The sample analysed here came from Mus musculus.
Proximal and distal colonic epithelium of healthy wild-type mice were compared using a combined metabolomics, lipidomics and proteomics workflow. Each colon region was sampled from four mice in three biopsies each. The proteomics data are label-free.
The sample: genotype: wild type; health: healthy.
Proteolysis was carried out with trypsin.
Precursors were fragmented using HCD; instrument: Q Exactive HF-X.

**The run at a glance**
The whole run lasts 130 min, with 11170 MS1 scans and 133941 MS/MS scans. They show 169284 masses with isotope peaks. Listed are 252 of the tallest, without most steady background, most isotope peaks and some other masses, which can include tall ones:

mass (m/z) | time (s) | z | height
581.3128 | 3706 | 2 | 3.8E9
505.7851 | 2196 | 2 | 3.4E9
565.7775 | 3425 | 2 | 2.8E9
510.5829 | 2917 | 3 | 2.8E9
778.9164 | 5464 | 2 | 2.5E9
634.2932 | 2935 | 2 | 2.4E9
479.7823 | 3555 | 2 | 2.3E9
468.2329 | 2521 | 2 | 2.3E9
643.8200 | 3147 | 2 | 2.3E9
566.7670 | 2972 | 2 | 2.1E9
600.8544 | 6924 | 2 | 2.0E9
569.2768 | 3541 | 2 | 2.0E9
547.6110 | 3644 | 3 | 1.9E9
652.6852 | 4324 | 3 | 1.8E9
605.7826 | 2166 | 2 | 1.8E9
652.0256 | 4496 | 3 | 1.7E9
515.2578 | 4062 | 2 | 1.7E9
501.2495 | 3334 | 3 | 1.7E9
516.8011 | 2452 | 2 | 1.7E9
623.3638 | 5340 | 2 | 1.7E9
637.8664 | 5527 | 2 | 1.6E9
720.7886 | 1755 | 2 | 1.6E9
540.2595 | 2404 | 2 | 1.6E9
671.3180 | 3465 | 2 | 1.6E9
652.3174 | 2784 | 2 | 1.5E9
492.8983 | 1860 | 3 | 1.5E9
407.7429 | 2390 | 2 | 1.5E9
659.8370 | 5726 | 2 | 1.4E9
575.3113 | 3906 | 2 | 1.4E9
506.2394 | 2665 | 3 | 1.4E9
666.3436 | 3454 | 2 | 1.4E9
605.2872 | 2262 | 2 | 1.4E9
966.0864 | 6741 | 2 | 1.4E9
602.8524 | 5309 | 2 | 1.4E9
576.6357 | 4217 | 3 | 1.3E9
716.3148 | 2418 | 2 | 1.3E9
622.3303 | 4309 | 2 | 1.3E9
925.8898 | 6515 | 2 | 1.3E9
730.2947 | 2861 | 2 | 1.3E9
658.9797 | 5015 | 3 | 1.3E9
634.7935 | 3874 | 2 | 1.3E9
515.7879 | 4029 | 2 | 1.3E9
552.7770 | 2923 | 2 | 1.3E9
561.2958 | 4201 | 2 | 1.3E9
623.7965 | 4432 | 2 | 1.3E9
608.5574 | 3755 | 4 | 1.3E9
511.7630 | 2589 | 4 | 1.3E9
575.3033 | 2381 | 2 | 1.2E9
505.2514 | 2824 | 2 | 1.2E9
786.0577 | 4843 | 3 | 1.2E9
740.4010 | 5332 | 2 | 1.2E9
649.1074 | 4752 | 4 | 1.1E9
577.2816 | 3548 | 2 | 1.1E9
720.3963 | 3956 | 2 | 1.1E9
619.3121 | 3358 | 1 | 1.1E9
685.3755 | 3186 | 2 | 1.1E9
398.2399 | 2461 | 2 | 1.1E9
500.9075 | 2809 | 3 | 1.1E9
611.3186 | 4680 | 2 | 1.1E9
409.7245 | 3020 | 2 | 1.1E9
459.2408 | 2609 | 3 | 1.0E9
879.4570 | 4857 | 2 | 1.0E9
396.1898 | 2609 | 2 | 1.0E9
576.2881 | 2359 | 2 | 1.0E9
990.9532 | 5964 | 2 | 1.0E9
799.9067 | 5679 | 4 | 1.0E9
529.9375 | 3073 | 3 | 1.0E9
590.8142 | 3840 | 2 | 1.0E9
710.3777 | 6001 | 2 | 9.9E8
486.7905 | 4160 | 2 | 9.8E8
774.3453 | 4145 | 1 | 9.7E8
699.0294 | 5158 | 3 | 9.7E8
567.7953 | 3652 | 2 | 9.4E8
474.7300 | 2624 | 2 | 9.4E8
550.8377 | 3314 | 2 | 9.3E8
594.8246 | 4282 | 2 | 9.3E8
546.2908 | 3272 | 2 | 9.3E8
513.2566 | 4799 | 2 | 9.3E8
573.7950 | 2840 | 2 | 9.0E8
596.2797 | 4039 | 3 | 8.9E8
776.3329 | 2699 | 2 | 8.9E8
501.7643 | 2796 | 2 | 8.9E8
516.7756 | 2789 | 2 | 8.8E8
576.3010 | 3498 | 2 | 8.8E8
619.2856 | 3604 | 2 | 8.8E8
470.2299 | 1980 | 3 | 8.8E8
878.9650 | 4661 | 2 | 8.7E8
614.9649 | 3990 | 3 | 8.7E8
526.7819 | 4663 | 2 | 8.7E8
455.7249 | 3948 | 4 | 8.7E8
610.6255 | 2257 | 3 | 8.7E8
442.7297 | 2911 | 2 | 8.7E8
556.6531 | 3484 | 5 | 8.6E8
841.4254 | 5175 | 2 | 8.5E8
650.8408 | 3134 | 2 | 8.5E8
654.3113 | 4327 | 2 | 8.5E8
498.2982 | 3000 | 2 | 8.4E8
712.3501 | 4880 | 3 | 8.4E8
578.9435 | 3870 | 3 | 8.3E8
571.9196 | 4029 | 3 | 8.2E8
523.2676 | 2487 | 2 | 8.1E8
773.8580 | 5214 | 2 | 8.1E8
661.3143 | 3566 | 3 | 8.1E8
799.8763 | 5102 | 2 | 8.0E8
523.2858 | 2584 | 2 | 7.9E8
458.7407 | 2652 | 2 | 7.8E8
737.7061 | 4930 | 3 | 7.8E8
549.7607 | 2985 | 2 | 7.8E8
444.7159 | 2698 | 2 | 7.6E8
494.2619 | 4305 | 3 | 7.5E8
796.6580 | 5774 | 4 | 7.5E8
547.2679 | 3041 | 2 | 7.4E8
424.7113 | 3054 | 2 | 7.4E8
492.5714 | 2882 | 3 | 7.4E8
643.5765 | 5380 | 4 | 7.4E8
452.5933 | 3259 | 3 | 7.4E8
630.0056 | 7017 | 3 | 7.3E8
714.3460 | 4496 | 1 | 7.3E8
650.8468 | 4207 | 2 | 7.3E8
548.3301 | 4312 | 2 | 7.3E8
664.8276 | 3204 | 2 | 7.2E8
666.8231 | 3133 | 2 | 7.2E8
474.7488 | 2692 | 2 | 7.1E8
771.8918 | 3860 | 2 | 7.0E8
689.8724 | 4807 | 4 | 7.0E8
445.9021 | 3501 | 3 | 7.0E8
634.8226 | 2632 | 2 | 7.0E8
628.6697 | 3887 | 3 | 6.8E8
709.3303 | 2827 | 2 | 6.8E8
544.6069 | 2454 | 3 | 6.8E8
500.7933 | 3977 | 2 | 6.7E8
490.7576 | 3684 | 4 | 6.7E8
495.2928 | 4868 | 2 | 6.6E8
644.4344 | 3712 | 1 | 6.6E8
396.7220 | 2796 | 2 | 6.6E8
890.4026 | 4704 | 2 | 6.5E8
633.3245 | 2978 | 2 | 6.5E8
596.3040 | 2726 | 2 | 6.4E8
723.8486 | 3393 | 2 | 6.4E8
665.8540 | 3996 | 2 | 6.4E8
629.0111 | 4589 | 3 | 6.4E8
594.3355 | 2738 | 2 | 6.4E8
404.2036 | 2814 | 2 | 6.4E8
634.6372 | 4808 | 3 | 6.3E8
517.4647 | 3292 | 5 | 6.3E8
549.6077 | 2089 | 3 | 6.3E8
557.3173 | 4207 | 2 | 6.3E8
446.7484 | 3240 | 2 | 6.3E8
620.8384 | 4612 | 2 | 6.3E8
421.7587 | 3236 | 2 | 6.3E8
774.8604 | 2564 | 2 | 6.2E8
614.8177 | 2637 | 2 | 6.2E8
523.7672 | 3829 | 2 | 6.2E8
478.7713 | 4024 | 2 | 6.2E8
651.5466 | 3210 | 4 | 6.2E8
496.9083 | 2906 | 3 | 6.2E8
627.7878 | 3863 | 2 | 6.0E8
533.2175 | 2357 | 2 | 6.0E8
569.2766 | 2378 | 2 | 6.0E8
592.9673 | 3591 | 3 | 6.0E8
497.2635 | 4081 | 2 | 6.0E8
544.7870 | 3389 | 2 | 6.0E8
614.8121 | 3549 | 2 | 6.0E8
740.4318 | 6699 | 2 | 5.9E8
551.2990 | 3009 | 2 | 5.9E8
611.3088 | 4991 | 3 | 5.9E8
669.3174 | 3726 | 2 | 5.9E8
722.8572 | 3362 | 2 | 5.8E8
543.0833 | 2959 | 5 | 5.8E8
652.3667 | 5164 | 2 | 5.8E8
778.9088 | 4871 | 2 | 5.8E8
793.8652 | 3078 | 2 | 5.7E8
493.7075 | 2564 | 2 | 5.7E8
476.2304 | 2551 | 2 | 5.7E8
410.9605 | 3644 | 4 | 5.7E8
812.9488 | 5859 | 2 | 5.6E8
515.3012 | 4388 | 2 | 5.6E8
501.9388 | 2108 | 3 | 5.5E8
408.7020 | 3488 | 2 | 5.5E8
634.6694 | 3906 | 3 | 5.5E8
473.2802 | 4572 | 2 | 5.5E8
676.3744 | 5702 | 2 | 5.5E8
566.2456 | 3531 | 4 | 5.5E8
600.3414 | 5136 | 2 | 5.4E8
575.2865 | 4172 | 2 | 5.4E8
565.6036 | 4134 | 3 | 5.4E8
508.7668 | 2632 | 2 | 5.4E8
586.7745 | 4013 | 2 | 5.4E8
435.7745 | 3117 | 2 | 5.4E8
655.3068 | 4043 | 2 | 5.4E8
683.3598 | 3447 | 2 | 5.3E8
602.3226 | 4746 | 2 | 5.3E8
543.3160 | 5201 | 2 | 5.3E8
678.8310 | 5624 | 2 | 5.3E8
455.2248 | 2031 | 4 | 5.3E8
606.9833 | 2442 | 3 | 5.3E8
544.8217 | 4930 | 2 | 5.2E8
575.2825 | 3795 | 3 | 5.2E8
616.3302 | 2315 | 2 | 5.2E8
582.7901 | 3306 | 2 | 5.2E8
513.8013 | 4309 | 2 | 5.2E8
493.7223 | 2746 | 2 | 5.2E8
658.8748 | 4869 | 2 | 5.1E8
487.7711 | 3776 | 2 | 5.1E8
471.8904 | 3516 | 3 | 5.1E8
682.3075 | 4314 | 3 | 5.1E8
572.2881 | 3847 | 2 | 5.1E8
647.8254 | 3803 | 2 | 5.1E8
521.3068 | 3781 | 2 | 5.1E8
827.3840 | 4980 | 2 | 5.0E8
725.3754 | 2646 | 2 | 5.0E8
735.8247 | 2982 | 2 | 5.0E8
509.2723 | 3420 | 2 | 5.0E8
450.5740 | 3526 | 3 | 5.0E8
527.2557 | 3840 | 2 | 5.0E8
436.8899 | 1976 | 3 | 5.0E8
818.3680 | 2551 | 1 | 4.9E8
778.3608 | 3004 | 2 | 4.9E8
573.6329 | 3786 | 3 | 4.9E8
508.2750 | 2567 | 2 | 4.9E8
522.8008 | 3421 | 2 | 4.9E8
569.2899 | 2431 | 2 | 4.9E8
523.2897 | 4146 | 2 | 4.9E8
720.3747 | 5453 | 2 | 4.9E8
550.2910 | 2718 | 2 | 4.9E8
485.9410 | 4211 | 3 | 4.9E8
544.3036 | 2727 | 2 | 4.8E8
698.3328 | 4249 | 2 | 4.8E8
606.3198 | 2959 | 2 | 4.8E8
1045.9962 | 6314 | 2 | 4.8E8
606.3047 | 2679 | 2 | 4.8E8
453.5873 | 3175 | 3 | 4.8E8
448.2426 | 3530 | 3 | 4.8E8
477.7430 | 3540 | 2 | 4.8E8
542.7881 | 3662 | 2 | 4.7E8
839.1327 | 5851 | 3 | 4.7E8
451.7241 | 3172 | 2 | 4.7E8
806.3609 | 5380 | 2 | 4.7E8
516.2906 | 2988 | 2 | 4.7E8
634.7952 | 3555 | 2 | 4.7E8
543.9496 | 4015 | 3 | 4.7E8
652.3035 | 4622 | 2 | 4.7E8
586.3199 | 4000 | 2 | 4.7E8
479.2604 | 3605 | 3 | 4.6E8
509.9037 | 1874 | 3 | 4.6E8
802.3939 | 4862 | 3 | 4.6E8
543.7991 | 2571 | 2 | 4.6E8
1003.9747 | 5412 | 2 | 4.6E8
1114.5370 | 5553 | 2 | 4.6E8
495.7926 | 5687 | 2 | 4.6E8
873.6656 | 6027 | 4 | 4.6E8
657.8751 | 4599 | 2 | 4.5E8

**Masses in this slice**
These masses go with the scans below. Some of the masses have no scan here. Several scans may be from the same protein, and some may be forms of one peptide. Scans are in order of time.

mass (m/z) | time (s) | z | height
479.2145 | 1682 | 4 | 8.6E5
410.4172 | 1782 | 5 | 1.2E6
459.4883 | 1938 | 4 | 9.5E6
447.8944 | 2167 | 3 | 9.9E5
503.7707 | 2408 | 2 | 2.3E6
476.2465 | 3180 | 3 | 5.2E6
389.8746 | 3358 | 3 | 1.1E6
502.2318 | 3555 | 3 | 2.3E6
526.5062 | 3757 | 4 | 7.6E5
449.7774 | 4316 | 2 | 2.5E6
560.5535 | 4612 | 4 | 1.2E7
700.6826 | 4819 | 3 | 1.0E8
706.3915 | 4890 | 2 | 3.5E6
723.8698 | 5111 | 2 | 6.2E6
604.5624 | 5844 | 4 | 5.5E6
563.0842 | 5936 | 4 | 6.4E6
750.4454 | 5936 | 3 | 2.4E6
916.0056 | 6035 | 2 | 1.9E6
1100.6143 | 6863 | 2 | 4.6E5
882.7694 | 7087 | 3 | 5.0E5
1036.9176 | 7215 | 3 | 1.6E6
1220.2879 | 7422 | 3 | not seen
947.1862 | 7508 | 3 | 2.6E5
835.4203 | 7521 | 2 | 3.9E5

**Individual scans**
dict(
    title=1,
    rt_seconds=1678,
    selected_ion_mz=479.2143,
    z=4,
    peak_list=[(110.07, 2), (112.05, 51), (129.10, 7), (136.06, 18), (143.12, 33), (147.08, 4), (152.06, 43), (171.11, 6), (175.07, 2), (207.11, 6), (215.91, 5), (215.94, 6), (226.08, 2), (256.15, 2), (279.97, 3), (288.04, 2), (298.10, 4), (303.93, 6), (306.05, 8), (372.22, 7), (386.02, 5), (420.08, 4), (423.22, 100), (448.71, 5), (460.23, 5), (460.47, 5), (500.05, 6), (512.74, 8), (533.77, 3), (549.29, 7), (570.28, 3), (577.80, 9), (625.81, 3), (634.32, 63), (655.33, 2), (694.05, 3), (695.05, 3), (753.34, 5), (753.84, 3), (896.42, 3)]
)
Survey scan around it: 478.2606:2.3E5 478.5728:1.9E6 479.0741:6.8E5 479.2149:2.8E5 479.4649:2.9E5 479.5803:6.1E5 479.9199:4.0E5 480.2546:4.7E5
Suggested sequence: SSSFSEEKGESDDEKPR
Probability: 0.60
Source protein: Apoptotic chromatin condensation inducer in the nucleus (Acin1, Q9JIX8), if the peptide is right
Matched peaks: 753.34 [y13++] | 147.08 [a2] | 175.07 [b2] | 256.15 [y4-H2O++]

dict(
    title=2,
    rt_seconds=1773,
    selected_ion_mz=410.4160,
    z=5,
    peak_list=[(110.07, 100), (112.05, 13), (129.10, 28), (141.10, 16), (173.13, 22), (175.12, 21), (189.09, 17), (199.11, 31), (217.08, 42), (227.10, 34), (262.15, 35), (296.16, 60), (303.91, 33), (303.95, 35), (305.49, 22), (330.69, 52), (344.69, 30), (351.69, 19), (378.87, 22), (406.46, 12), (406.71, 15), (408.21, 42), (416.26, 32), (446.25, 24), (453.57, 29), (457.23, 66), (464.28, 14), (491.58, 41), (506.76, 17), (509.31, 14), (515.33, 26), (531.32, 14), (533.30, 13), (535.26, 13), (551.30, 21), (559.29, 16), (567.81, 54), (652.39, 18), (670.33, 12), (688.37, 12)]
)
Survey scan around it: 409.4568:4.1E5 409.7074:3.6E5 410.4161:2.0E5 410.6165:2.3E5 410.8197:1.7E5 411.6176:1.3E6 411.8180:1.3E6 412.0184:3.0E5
Suggested sequence: GRHLSHPEPEQQHVIQR
Probability: 0.99
Source protein: Apoptotic chromatin condensation inducer in the nucleus (Acin1, Q9JIX8)
Matched peaks: 110.07 [Imm-H] | 567.81 [y9++] | 416.26 [y3] | 344.69 [b6++] | 515.33 [y4] | 446.25 [y7-NH3++] | 305.49 [b8+++] | 378.87 [y9+++] | 175.12 [y1] | 551.30 [b5] | 652.39 [y5] | 559.29 [y9-NH3++] | 464.28 [b4] | 533.30 [b5-H2O] | 688.37 [b6]

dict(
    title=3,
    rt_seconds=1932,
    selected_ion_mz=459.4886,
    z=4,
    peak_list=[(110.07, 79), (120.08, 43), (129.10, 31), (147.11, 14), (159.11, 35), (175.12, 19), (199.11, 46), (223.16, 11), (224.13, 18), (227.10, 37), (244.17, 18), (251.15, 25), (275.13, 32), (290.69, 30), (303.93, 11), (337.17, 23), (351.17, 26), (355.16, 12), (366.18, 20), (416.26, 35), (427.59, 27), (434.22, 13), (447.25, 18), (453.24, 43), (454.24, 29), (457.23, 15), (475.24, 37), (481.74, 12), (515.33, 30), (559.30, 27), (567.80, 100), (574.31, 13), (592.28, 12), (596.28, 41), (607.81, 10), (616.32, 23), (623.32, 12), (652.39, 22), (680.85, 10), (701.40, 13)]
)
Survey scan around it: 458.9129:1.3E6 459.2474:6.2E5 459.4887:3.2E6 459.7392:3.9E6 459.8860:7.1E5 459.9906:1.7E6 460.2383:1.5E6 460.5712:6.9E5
Against scan 2, the neutral mass is about 213.12 Da lighter. Shared peaks include that scan's y1, y3, y4, y5 and y9++. Shifted by that mass: scan 2's b4 to 251.15 (b2 here), b6 to 475.24 (b4 here).
Suggested sequence: HLSHPEPEQQHVIQR
Probability: 0.99
Source protein: Apoptotic chromatin condensation inducer in the nucleus (Acin1, Q9JIX8)
Matched peaks: 567.80 [y9++] | 110.07 [Imm-H] | 199.11 [int PE-CO] | 227.10 [int PE] | 475.24 [b4] | 416.26 [y3] | 515.33 [y4] | 454.24 [y11+++] | 351.17 [b6++] | 251.15 [b2] | 652.39 [y5] | 175.12 [y1] | 447.25 [a4] | 457.23 [b4-H2O] | 355.16 [int PEQ] | 623.32 [y10-H2O++] | 592.28 [b10++] | 223.16 [a2] | 680.85 [y11++]

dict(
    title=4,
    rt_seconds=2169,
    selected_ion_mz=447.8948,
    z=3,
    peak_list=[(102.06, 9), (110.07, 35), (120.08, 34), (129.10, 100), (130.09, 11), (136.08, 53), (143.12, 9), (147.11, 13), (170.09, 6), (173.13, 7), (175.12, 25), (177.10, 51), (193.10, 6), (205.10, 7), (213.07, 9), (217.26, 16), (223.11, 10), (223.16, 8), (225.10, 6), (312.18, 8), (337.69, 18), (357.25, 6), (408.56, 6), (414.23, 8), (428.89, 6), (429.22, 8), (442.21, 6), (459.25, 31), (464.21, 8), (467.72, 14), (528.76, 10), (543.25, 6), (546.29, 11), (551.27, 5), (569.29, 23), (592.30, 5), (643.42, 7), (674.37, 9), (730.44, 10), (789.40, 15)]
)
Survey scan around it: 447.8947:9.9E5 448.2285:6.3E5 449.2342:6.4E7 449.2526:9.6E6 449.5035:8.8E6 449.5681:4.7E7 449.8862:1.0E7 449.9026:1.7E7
Suggested sequence: GFGYKN[+0.9840]SKFHR
Probability: 0.99
Source protein: Peptidyl-prolyl cis-trans isomerase B (Ppib, P24369)
Matched peaks: 136.08 [Imm-Y] | 177.10 [a2] | 110.07 [Imm-H] | 120.08 [Imm-F] | 459.25 [y3] | 175.12 [y1] | 569.29 [y9++] | 337.69 [y5++] | 789.40 [y6] | 674.37 [y5] | 464.21 [int GYKN[+0.9840]] | 429.22 [y10+++ iso1] | 312.18 [y2] | 205.10 [b2] | 442.21 [b8++] | 428.89 [y10+++]

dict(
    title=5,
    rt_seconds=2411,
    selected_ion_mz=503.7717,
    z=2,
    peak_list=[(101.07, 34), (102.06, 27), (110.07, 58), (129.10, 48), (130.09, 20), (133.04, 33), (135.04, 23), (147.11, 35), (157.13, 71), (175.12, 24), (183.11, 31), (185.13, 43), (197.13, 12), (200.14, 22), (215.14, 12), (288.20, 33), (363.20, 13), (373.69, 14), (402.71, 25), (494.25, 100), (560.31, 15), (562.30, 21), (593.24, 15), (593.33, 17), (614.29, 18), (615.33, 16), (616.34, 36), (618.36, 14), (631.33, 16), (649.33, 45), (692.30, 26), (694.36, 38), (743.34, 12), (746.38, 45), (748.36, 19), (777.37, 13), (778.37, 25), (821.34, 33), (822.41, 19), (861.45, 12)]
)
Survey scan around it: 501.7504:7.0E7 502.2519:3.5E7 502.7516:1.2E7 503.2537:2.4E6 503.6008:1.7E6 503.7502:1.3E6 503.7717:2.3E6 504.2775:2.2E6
Suggested sequence: LAQTVMTSR
Probability: 0.99
Source protein: Interleukin-1 receptor-associated kinase 4 (Irak4, Q8R4K2)
Matched peaks: 494.25 [y4] | 157.13 [a2] | 185.13 [b2] | 694.36 [y6] | 101.07 [Imm-Q] | 402.71 [y7-H2O++] | 175.12 [y1] | 822.41 [y7] | 363.20 [y3]
Probably mixed in: RYLESLGEEQRK/3 at m/z 503.27, with 147.11 [y1] | 560.31 [y4] | 562.30 [b4] | 649.33 [b5] | 746.38 [y6]

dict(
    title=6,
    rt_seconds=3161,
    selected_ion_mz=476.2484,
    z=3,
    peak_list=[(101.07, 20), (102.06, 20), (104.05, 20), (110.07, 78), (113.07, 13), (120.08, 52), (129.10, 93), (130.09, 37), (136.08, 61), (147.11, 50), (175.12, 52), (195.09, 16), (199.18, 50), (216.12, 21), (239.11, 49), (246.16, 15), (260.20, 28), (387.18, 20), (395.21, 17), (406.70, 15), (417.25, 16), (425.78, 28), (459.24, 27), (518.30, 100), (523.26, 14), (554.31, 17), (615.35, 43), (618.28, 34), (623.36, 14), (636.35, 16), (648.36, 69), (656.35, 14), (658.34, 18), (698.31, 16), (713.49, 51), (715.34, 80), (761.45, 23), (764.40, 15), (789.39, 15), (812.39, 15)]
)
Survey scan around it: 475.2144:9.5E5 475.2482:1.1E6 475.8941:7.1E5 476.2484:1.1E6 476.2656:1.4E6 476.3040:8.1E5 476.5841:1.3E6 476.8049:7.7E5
Suggested sequence: KIEFPPPNEEAR
Probability: 0.99
Source protein: 26S proteasome regulatory subunit 8 (Psmc5, P62196)
Matched peaks: 518.30 [b4] | 715.34 [y6] | 120.08 [Imm-F] | 175.12 [y1] | 615.35 [b5] | 618.28 [y5] | 102.06 [Imm-E] | 698.31 [y6-NH3] | 406.70 [y7++] | 812.39 [y7] | 246.16 [y2]

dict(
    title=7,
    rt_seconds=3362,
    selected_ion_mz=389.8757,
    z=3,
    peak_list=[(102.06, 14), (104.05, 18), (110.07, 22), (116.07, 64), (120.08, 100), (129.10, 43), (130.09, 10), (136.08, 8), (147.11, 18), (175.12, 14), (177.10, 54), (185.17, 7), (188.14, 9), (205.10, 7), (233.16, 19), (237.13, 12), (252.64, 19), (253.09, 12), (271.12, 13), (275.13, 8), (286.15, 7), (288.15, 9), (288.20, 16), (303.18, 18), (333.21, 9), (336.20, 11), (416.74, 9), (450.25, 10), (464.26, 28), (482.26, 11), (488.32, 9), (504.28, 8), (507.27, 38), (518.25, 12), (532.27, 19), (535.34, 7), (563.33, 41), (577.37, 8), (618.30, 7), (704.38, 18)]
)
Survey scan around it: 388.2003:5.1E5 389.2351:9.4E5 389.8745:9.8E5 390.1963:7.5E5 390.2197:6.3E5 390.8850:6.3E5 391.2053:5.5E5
Suggested sequence: GFMKEELSVK
Probability: 0.99
Source protein: Cystathionine beta-synthase (Cbs, Q91WT9)
Matched peaks: 120.08 [Imm-F] | 177.10 [a2] | 129.10 [y1-H2O] | 147.11 [y1] | 104.05 [Imm-M] | 704.38 [y6] | 102.06 [Imm-E] | 482.26 [y8++] | 130.09 [y1-NH3] | 333.21 [y3] | 416.74 [y7++] | 205.10 [b2]

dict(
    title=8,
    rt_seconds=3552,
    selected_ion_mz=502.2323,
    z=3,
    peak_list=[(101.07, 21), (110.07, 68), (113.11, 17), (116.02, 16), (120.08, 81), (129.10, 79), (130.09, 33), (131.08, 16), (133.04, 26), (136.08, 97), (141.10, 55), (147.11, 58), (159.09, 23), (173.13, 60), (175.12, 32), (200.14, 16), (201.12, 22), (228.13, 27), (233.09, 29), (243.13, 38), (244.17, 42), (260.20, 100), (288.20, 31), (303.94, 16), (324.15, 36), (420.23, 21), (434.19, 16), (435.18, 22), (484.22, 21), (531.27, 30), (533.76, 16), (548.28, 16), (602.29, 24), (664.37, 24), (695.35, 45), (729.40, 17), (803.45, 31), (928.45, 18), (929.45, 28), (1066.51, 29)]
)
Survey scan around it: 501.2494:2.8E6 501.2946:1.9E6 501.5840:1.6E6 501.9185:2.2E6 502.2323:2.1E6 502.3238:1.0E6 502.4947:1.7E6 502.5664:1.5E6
Suggested sequence: QWHPTC[+57.0215]FQC[+57.0215]IK
Probability: 0.99
Source protein: LIM and cysteine-rich domains protein 1 (Lmcd1, Q8VEE1)
Matched peaks: 260.20 [y2] | 120.08 [Imm-F] | 129.10 [y1-H2O] | 110.07 [Imm-H] | 147.11 [y1] | 695.35 [y5] | 130.09 [y1-NH3] | 133.04 [Imm-C(cam)] | 159.09 [Imm-W] | 435.18 [b3-NH3] | 420.23 [y3] | 101.07 [a1] | 434.19 [b3-H2O] | 548.28 [y4]

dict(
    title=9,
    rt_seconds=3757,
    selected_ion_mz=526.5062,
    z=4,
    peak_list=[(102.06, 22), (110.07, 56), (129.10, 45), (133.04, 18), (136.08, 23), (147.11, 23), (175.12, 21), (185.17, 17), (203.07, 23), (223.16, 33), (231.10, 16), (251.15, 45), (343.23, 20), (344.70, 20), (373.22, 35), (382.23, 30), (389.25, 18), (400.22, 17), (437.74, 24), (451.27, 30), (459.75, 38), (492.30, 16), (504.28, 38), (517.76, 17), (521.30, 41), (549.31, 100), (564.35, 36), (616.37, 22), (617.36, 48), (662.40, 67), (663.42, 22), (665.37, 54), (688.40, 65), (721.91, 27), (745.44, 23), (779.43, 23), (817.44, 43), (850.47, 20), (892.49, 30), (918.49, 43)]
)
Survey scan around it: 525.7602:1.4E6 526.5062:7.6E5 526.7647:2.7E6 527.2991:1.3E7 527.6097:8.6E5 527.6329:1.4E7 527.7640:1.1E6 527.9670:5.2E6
Suggested sequence: ALDGPEQM[+15.9949]ELEEGKAGSGLR
Probability: 0.60
Source protein: 26S proteasome regulatory subunit 8 (Psmc5, P62196), if the peptide is right
Matched peaks: 688.40 [y7] | 373.22 [y8++] | 437.74 [y9++] | 745.44 [y8] | 102.06 [Imm-E] | 175.12 [y1] | 344.70 [y7++]
Probably mixed in: HLAGLGLTEAIDKNK/3 at m/z 527.30, with 147.11 [y1] | 251.15 [b2] | 389.25 [y3] | 492.30 [b5] | 504.28 [y4] | 549.31 [b6] | 617.36 [y5] | 662.40 [b7] | 817.44 [y7] | 892.49 [b9] | 918.49 [y8]

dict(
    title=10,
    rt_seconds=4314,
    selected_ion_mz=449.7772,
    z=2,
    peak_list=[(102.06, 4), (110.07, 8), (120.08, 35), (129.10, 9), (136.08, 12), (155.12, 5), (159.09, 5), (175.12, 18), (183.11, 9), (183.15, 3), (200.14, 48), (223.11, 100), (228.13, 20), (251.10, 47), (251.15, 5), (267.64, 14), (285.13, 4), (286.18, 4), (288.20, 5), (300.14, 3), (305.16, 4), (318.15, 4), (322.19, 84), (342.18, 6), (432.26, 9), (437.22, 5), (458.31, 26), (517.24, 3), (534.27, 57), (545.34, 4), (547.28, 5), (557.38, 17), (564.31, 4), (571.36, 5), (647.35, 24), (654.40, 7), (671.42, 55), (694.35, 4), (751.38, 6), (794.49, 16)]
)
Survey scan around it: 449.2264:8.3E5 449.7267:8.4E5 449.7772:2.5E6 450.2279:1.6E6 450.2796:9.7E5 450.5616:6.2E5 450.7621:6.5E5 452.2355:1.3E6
Suggested sequence: NLNVGILR
Probability: 0.99
Source protein: Interleukin-1 receptor-associated kinase 4 (Irak4, Q8R4K2)
Matched peaks: 671.42 [y6] | 200.14 [a2] | 458.31 [y4] | 228.13 [b2] | 175.12 [y1] | 557.38 [y5] | 654.40 [y6-NH3] | 342.18 [b3] | 288.20 [y2]

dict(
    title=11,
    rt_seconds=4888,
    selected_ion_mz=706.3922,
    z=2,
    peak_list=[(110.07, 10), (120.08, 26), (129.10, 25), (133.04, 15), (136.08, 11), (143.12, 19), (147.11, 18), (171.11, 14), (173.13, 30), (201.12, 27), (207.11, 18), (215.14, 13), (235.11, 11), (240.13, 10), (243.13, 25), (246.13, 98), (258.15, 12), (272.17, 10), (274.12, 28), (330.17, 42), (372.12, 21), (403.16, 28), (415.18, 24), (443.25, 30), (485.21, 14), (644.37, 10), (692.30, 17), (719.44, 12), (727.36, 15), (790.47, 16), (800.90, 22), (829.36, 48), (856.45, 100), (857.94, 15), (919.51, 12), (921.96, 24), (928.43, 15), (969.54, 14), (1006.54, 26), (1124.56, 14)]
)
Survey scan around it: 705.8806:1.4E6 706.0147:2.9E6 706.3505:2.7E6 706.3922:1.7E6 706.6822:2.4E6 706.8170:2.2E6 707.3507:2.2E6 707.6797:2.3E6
Suggested sequence: TVELLPDGAANLAK
Probability: 0.90
Source protein: Coiled-coil domain-containing protein 22 (Ccdc22, Q9JIG7)
Matched peaks: 856.45 [y9] | 330.17 [b3] | 443.25 [b4] | 173.13 [a2] | 201.12 [b2] | 129.10 [y1-H2O] | 147.11 [y1] | 969.54 [y10] | 644.37 [y7]

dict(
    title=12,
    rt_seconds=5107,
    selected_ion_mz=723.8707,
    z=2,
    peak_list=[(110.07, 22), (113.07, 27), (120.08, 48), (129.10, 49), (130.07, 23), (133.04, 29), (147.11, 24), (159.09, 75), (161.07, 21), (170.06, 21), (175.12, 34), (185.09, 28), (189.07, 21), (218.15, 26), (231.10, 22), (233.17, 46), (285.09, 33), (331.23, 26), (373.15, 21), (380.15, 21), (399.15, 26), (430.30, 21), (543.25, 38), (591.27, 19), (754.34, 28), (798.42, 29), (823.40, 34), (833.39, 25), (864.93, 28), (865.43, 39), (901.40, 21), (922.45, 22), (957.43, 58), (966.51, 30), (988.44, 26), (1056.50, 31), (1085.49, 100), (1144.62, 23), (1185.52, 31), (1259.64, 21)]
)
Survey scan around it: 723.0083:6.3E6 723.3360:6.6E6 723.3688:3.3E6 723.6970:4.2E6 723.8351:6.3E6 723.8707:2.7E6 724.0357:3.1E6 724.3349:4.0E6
Suggested sequence: WDDSGNDIIVLAK as its M+1 isotope
Probability: 0.90
Source protein: Catenin alpha-1 (Ctnna1, P26231) (or a close relative)
Matched peaks: 159.09 [Imm-W] | 129.10 [y1-H2O] | 331.23 [y3] | 218.15 [y2] | 147.11 [y1] | 1144.62 [y11] | 430.30 [y4] | 1259.64 [y12]

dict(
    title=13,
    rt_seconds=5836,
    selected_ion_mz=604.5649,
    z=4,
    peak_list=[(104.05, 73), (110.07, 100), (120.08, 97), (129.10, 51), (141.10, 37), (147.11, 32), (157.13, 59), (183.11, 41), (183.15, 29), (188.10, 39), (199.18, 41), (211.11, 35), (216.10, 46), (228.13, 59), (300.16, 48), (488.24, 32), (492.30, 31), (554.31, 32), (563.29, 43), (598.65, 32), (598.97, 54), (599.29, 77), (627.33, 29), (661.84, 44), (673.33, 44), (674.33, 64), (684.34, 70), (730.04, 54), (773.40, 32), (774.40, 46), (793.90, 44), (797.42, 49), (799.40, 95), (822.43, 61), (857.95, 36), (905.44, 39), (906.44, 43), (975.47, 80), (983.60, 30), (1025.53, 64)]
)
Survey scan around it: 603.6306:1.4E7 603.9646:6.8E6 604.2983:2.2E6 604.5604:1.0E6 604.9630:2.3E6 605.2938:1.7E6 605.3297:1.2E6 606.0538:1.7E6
Suggested sequence: LNPLKDEPWPLHPWEPGSFR
Probability: 0.60
Source protein: Large ribosomal subunit protein uL3m (Mrpl3, Q99N95), if the peptide is right
Matched peaks: 110.07 [Imm-H] | 120.08 [Imm-F] | 975.47 [y8] | 228.13 [b2] | 730.04 [y18+++] | 661.84 [y11++] | 563.29 [y5] | 211.11 [b2-NH3] | 488.24 [y8++]

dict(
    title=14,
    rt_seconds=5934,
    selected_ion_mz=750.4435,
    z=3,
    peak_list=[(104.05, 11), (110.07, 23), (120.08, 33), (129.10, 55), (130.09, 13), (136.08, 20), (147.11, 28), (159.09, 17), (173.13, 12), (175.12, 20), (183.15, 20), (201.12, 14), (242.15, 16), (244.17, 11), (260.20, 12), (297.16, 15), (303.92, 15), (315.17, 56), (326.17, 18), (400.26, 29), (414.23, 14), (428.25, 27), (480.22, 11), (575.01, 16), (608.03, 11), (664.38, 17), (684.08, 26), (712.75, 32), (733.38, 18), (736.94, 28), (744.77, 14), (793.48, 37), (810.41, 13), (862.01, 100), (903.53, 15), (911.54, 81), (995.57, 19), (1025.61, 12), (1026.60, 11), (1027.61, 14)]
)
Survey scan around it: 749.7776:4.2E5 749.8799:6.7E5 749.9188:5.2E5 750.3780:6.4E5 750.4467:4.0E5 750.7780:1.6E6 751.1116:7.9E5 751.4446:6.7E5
Suggested sequence: ISNIVHISNLVRPFTLGQLK
Probability: 0.90
Source protein: Apoptotic chromatin condensation inducer in the nucleus (Acin1, Q9JIX8)
Matched peaks: 862.01 [y15++] | 911.54 [y16++] | 315.17 [b3] | 129.10 [y1-H2O] | 793.48 [y14++] | 120.08 [Imm-F] | 712.75 [y19+++] | 400.26 [a4] | 147.11 [y1] | 736.94 [y13++] | 428.25 [b4] | 110.07 [Imm-H] | 995.57 [b18++] | 664.38 [b6] | 242.15 [int QL] | 297.16 [b3-H2O] | 903.53 [y8] | 414.23 [int SNIV] | 201.12 [b2] | 744.77 [precursor-NH3+++] | 130.09 [y1-NH3] | 173.13 [a2] | 260.20 [y2]

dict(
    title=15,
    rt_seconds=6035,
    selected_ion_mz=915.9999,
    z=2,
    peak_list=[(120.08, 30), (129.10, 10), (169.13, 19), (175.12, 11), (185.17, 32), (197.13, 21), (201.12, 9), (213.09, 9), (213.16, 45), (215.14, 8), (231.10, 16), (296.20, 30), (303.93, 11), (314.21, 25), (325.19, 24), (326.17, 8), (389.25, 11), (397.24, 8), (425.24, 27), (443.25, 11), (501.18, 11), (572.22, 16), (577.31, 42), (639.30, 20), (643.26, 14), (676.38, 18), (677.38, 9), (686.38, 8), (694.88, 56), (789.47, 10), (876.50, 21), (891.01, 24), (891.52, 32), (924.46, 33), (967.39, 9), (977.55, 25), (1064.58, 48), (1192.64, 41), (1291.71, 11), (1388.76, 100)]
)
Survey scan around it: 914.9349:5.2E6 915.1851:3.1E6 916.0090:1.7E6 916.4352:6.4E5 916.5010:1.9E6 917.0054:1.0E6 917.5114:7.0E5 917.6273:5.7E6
Suggested sequence: VLTEPVQSTSLVGMLTR
Probability: 0.99
Source protein: Protein phosphatase 1 regulatory subunit 21 (Ppp1r21, Q3TDD9)
Matched peaks: 1388.76 [y13] | 694.88 [y13++] | 1064.58 [y10] | 213.16 [b2] | 577.31 [y5] | 1192.64 [y11] | 185.17 [a2] | 296.20 [b3-H2O] | 425.24 [b4-H2O] | 977.55 [y9] | 314.21 [b3] | 325.19 [int PVQ] | 197.13 [int PV] | 876.50 [y8] | 169.13 [int PV-CO] | 676.38 [y6] | 231.10 [int TE] | 175.12 [y1] | 1291.71 [y12] | 443.25 [b4] | 389.25 [y3] | 789.47 [y7] | 201.12 [int SL] | 213.09 [int TE-H2O] | 326.17 [int EPV] | 215.14 [int LT]

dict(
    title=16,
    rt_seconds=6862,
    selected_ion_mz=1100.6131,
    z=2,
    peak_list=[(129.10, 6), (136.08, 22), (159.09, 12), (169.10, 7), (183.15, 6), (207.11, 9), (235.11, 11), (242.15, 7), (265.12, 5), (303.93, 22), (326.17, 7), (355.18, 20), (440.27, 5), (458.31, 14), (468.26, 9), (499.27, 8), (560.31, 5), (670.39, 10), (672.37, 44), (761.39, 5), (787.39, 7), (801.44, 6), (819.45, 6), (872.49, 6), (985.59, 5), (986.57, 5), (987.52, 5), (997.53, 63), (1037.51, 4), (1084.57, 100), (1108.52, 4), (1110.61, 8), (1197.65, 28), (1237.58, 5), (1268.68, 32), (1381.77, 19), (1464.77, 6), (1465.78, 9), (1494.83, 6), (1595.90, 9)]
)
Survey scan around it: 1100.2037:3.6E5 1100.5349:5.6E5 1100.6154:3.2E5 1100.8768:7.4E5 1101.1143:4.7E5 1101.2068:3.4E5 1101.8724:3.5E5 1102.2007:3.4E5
Suggested sequence: LQTYVTLLALPSTEPDGLLR
Probability: 0.99
Source protein: Protein phosphatase 1 regulatory subunit 21 (Ppp1r21, Q3TDD9)
Matched peaks: 1084.57 [y10] | 1268.68 [y12] | 1197.65 [y11] | 136.08 [Imm-Y] | 1381.77 [y13] | 458.31 [y4] | 670.39 [y6] | 1595.90 [y15] | 242.15 [b2] | 326.17 [b3-NH3] | 801.44 [b7-H2O] | 819.45 [b7] | 987.52 [y9] | 986.57 [b9-NH3] | 265.12 [int TY]

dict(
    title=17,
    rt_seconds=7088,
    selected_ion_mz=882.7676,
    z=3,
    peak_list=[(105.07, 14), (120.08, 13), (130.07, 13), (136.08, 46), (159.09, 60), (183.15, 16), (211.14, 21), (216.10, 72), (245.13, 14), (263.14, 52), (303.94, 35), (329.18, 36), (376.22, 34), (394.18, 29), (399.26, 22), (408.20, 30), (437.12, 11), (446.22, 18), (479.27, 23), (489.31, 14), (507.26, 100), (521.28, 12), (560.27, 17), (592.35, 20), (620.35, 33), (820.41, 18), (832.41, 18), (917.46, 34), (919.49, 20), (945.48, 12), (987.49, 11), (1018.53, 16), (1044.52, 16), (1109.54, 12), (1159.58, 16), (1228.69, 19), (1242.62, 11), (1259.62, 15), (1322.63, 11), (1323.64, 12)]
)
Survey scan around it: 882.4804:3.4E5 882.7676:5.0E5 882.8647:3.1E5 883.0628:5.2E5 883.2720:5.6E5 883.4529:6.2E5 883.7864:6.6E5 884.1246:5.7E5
Suggested sequence: not identified

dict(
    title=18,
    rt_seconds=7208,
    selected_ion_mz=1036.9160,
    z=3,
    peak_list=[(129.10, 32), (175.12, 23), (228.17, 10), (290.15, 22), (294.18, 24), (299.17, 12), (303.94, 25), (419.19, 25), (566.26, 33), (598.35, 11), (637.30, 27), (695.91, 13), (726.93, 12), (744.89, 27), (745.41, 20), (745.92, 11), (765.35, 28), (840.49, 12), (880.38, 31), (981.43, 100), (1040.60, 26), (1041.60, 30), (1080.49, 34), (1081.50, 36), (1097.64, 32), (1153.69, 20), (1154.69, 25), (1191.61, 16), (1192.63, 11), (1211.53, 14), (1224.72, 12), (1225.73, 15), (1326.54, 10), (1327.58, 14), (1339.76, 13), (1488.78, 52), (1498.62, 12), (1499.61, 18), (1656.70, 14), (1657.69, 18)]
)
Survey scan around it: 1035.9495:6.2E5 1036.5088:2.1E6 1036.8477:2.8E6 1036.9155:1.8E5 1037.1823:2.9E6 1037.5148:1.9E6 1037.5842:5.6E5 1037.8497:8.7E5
Suggested sequence: LRVQELSLSAPLTVLPTVTC[+57.0215]EDTIAILR
Probability: 0.60
Source protein: Cystathionine beta-synthase (Cbs, Q91WT9), if the peptide is right
Matched peaks: 1488.78 [y13] | 1097.64 [b10] | 744.89 [y13++] | 175.12 [y1] | 1191.61 [y10] | 695.91 [b13-H2O++]
Probably mixed in: VKLQELESLIANLGTGDDMVTDQAFEDR/3 at m/z 1036.51, with 228.17 [b2] | 290.15 [y2] | 419.19 [y3] | 566.26 [y4] | 598.35 [b5] | 637.30 [y5] | 765.35 [y6] | 880.38 [y7] | 981.43 [y8] | 1040.60 [b9] | 1080.49 [y9] | 1153.69 [b10] | 1211.53 [y10] | 1224.72 [b11] | 1498.62 [y13]

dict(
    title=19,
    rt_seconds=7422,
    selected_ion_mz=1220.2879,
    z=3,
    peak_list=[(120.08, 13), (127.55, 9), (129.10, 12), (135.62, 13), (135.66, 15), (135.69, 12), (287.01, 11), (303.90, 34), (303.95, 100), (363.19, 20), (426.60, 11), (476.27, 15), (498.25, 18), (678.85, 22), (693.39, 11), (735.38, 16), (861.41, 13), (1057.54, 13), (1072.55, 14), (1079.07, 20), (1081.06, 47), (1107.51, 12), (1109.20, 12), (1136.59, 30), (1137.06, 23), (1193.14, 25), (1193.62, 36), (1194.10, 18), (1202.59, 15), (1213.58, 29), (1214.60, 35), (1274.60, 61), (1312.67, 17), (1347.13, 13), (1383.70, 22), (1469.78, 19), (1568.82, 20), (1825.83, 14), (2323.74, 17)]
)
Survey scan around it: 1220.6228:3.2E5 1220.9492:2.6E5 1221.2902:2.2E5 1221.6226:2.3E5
Suggested sequence: MLAEDELRDAVLLVFANKQDLPNAMNAAEITDK
Probability: 0.90
Source protein: ADP-ribosylation factor 1 (Arf1, P84078) (or a close relative)
Matched peaks: 1274.60 [y12] | 1214.60 [precursor-NH3+++] | 1136.59 [b20++] | 1193.14 [b21++] | 678.85 [b12++] | 1568.82 [b14] | 1079.07 [b19++] | 363.19 [y3] | 1469.78 [b13] | 735.38 [b13++] | 476.27 [y4] | 120.08 [Imm-F] | 861.41 [y8] | 129.10 [y1-H2O]

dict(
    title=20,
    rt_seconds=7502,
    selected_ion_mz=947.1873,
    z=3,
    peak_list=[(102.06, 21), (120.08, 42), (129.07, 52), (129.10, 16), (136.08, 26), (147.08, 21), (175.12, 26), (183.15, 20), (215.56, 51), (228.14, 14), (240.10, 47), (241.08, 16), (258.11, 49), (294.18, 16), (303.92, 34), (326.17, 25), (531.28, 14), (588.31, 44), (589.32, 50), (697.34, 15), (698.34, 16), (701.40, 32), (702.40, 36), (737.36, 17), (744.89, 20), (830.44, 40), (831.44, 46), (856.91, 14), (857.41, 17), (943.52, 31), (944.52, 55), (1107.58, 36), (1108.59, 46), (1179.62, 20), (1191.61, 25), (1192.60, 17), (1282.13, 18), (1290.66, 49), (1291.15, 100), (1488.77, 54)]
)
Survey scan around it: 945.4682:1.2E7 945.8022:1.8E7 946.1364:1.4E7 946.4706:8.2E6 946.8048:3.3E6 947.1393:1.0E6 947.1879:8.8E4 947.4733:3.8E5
Suggested sequence: VQELSLSAPLTVLPTVTC[+57.0215]EDTIAILR
Probability: 0.60
Source protein: Cystathionine beta-synthase (Cbs, Q91WT9), if the peptide is right
Matched peaks: 1488.77 [y13] | 1290.66 [y11] | 175.12 [y1] | 1191.61 [y10] | 102.06 [Imm-E] | 744.89 [y13++] | 228.14 [b2]

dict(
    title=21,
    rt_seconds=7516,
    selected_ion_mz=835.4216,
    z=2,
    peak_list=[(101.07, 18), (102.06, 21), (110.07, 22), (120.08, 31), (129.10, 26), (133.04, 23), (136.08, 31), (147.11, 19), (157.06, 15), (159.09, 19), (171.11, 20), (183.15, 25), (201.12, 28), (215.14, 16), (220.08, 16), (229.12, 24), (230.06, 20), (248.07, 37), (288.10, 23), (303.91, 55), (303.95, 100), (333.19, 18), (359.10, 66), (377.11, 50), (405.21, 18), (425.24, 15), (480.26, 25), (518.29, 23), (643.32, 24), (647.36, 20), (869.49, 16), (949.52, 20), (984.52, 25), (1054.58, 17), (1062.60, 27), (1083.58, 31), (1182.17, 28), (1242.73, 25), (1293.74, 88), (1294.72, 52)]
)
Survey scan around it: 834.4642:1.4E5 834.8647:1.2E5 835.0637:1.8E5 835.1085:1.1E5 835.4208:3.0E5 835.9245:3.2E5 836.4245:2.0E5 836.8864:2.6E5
Suggested sequence: C[+57.0215]SEPLVDLIYFWK
Probability: 0.99
Source protein: LIM and cysteine-rich domains protein 1 (Lmcd1, Q8VEE1)
Matched peaks: 1293.74 [y10] | 359.10 [b3-H2O] | 377.11 [b3] | 248.07 [b2] | 136.08 [Imm-Y] | 120.08 [Imm-F] | 1083.58 [y8] | 201.12 [int DL-CO] | 129.10 [y1-H2O] | 480.26 [y3] | 984.52 [y7] | 229.12 [int DL] | 643.32 [y4] | 133.04 [a1] | 102.06 [Imm-E] | 230.06 [b2-H2O] | 647.36 [y10++] | 147.11 [y1] | 159.09 [Imm-W] | 333.19 [y2] | 220.08 [a2] | 869.49 [y6] | 425.24 [int PLVD]

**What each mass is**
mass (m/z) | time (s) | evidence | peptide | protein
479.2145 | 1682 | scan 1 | SSSFSEEKGESDDEKPR (uncertain) | Acin1, if the peptide is right
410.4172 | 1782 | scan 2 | GRHLSHPEPEQQHVIQR | Acin1
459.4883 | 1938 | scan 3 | HLSHPEPEQQHVIQR | Acin1
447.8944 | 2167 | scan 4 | GFGYKN[+0.9840]SKFHR | Ppib
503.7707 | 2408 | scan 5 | LAQTVMTSR | Irak4
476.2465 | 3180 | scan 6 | KIEFPPPNEEAR | Psmc5
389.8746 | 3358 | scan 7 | GFMKEELSVK | Cbs
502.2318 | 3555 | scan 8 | QWHPTC[+57.0215]FQC[+57.0215]IK | Lmcd1
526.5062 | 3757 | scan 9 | ALDGPEQM[+15.9949]ELEEGKAGSGLR (uncertain) | Psmc5, if the peptide is right
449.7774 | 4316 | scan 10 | NLNVGILR | Irak4
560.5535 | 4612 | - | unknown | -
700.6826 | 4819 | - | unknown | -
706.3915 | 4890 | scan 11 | TVELLPDGAANLAK | Ccdc22
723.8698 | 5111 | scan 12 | WDDSGNDIIVLAK as its M+1 isotope | Ctnna1 (or a close relative)
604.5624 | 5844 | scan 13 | LNPLKDEPWPLHPWEPGSFR (uncertain) | Mrpl3, if the peptide is right
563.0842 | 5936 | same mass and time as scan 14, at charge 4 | ISNIVHISNLVRPFTLGQLK | Acin1
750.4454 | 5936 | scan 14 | ISNIVHISNLVRPFTLGQLK | Acin1
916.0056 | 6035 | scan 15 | VLTEPVQSTSLVGMLTR | Ppp1r21
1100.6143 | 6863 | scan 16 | LQTYVTLLALPSTEPDGLLR | Ppp1r21
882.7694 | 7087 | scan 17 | unknown | -
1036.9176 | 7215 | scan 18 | LRVQELSLSAPLTVLPTVTC[+57.0215]EDTIAILR (uncertain) | Cbs, if the peptide is right
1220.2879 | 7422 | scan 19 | MLAEDELRDAVLLVFANKQDLPNAMNAAEITDK | Arf1 (or a close relative)
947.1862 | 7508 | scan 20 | VQELSLSAPLTVLPTVTC[+57.0215]EDTIAILR (uncertain) | Cbs, if the peptide is right
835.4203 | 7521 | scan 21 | C[+57.0215]SEPLVDLIYFWK | Lmcd1

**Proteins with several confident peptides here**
- Scans 2, 3 and 14: 3 peptides of Apoptotic chromatin condensation inducer in the nucleus (Acin1, Q9JIX8). These scans cover residues 706-722 and 1009-1028 of its 1338 residues. Scan 1 may belong here too.
- Scans 5 and 10: 2 peptides of Interleukin-1 receptor-associated kinase 4 (Irak4, Q8R4K2). These scans cover residues 13-20 and 339-347 of its 459 residues.
- Scans 8 and 21: 2 peptides of LIM and cysteine-rich domains protein 1 (Lmcd1, Q8VEE1). These scans cover residues 267-290 of its 365 residues.
- Scans 15 and 16: 2 peptides of Protein phosphatase 1 regulatory subunit 21 (Ppp1r21, Q3TDD9). These scans cover residues 398-417 and 635-651 of its 780 residues.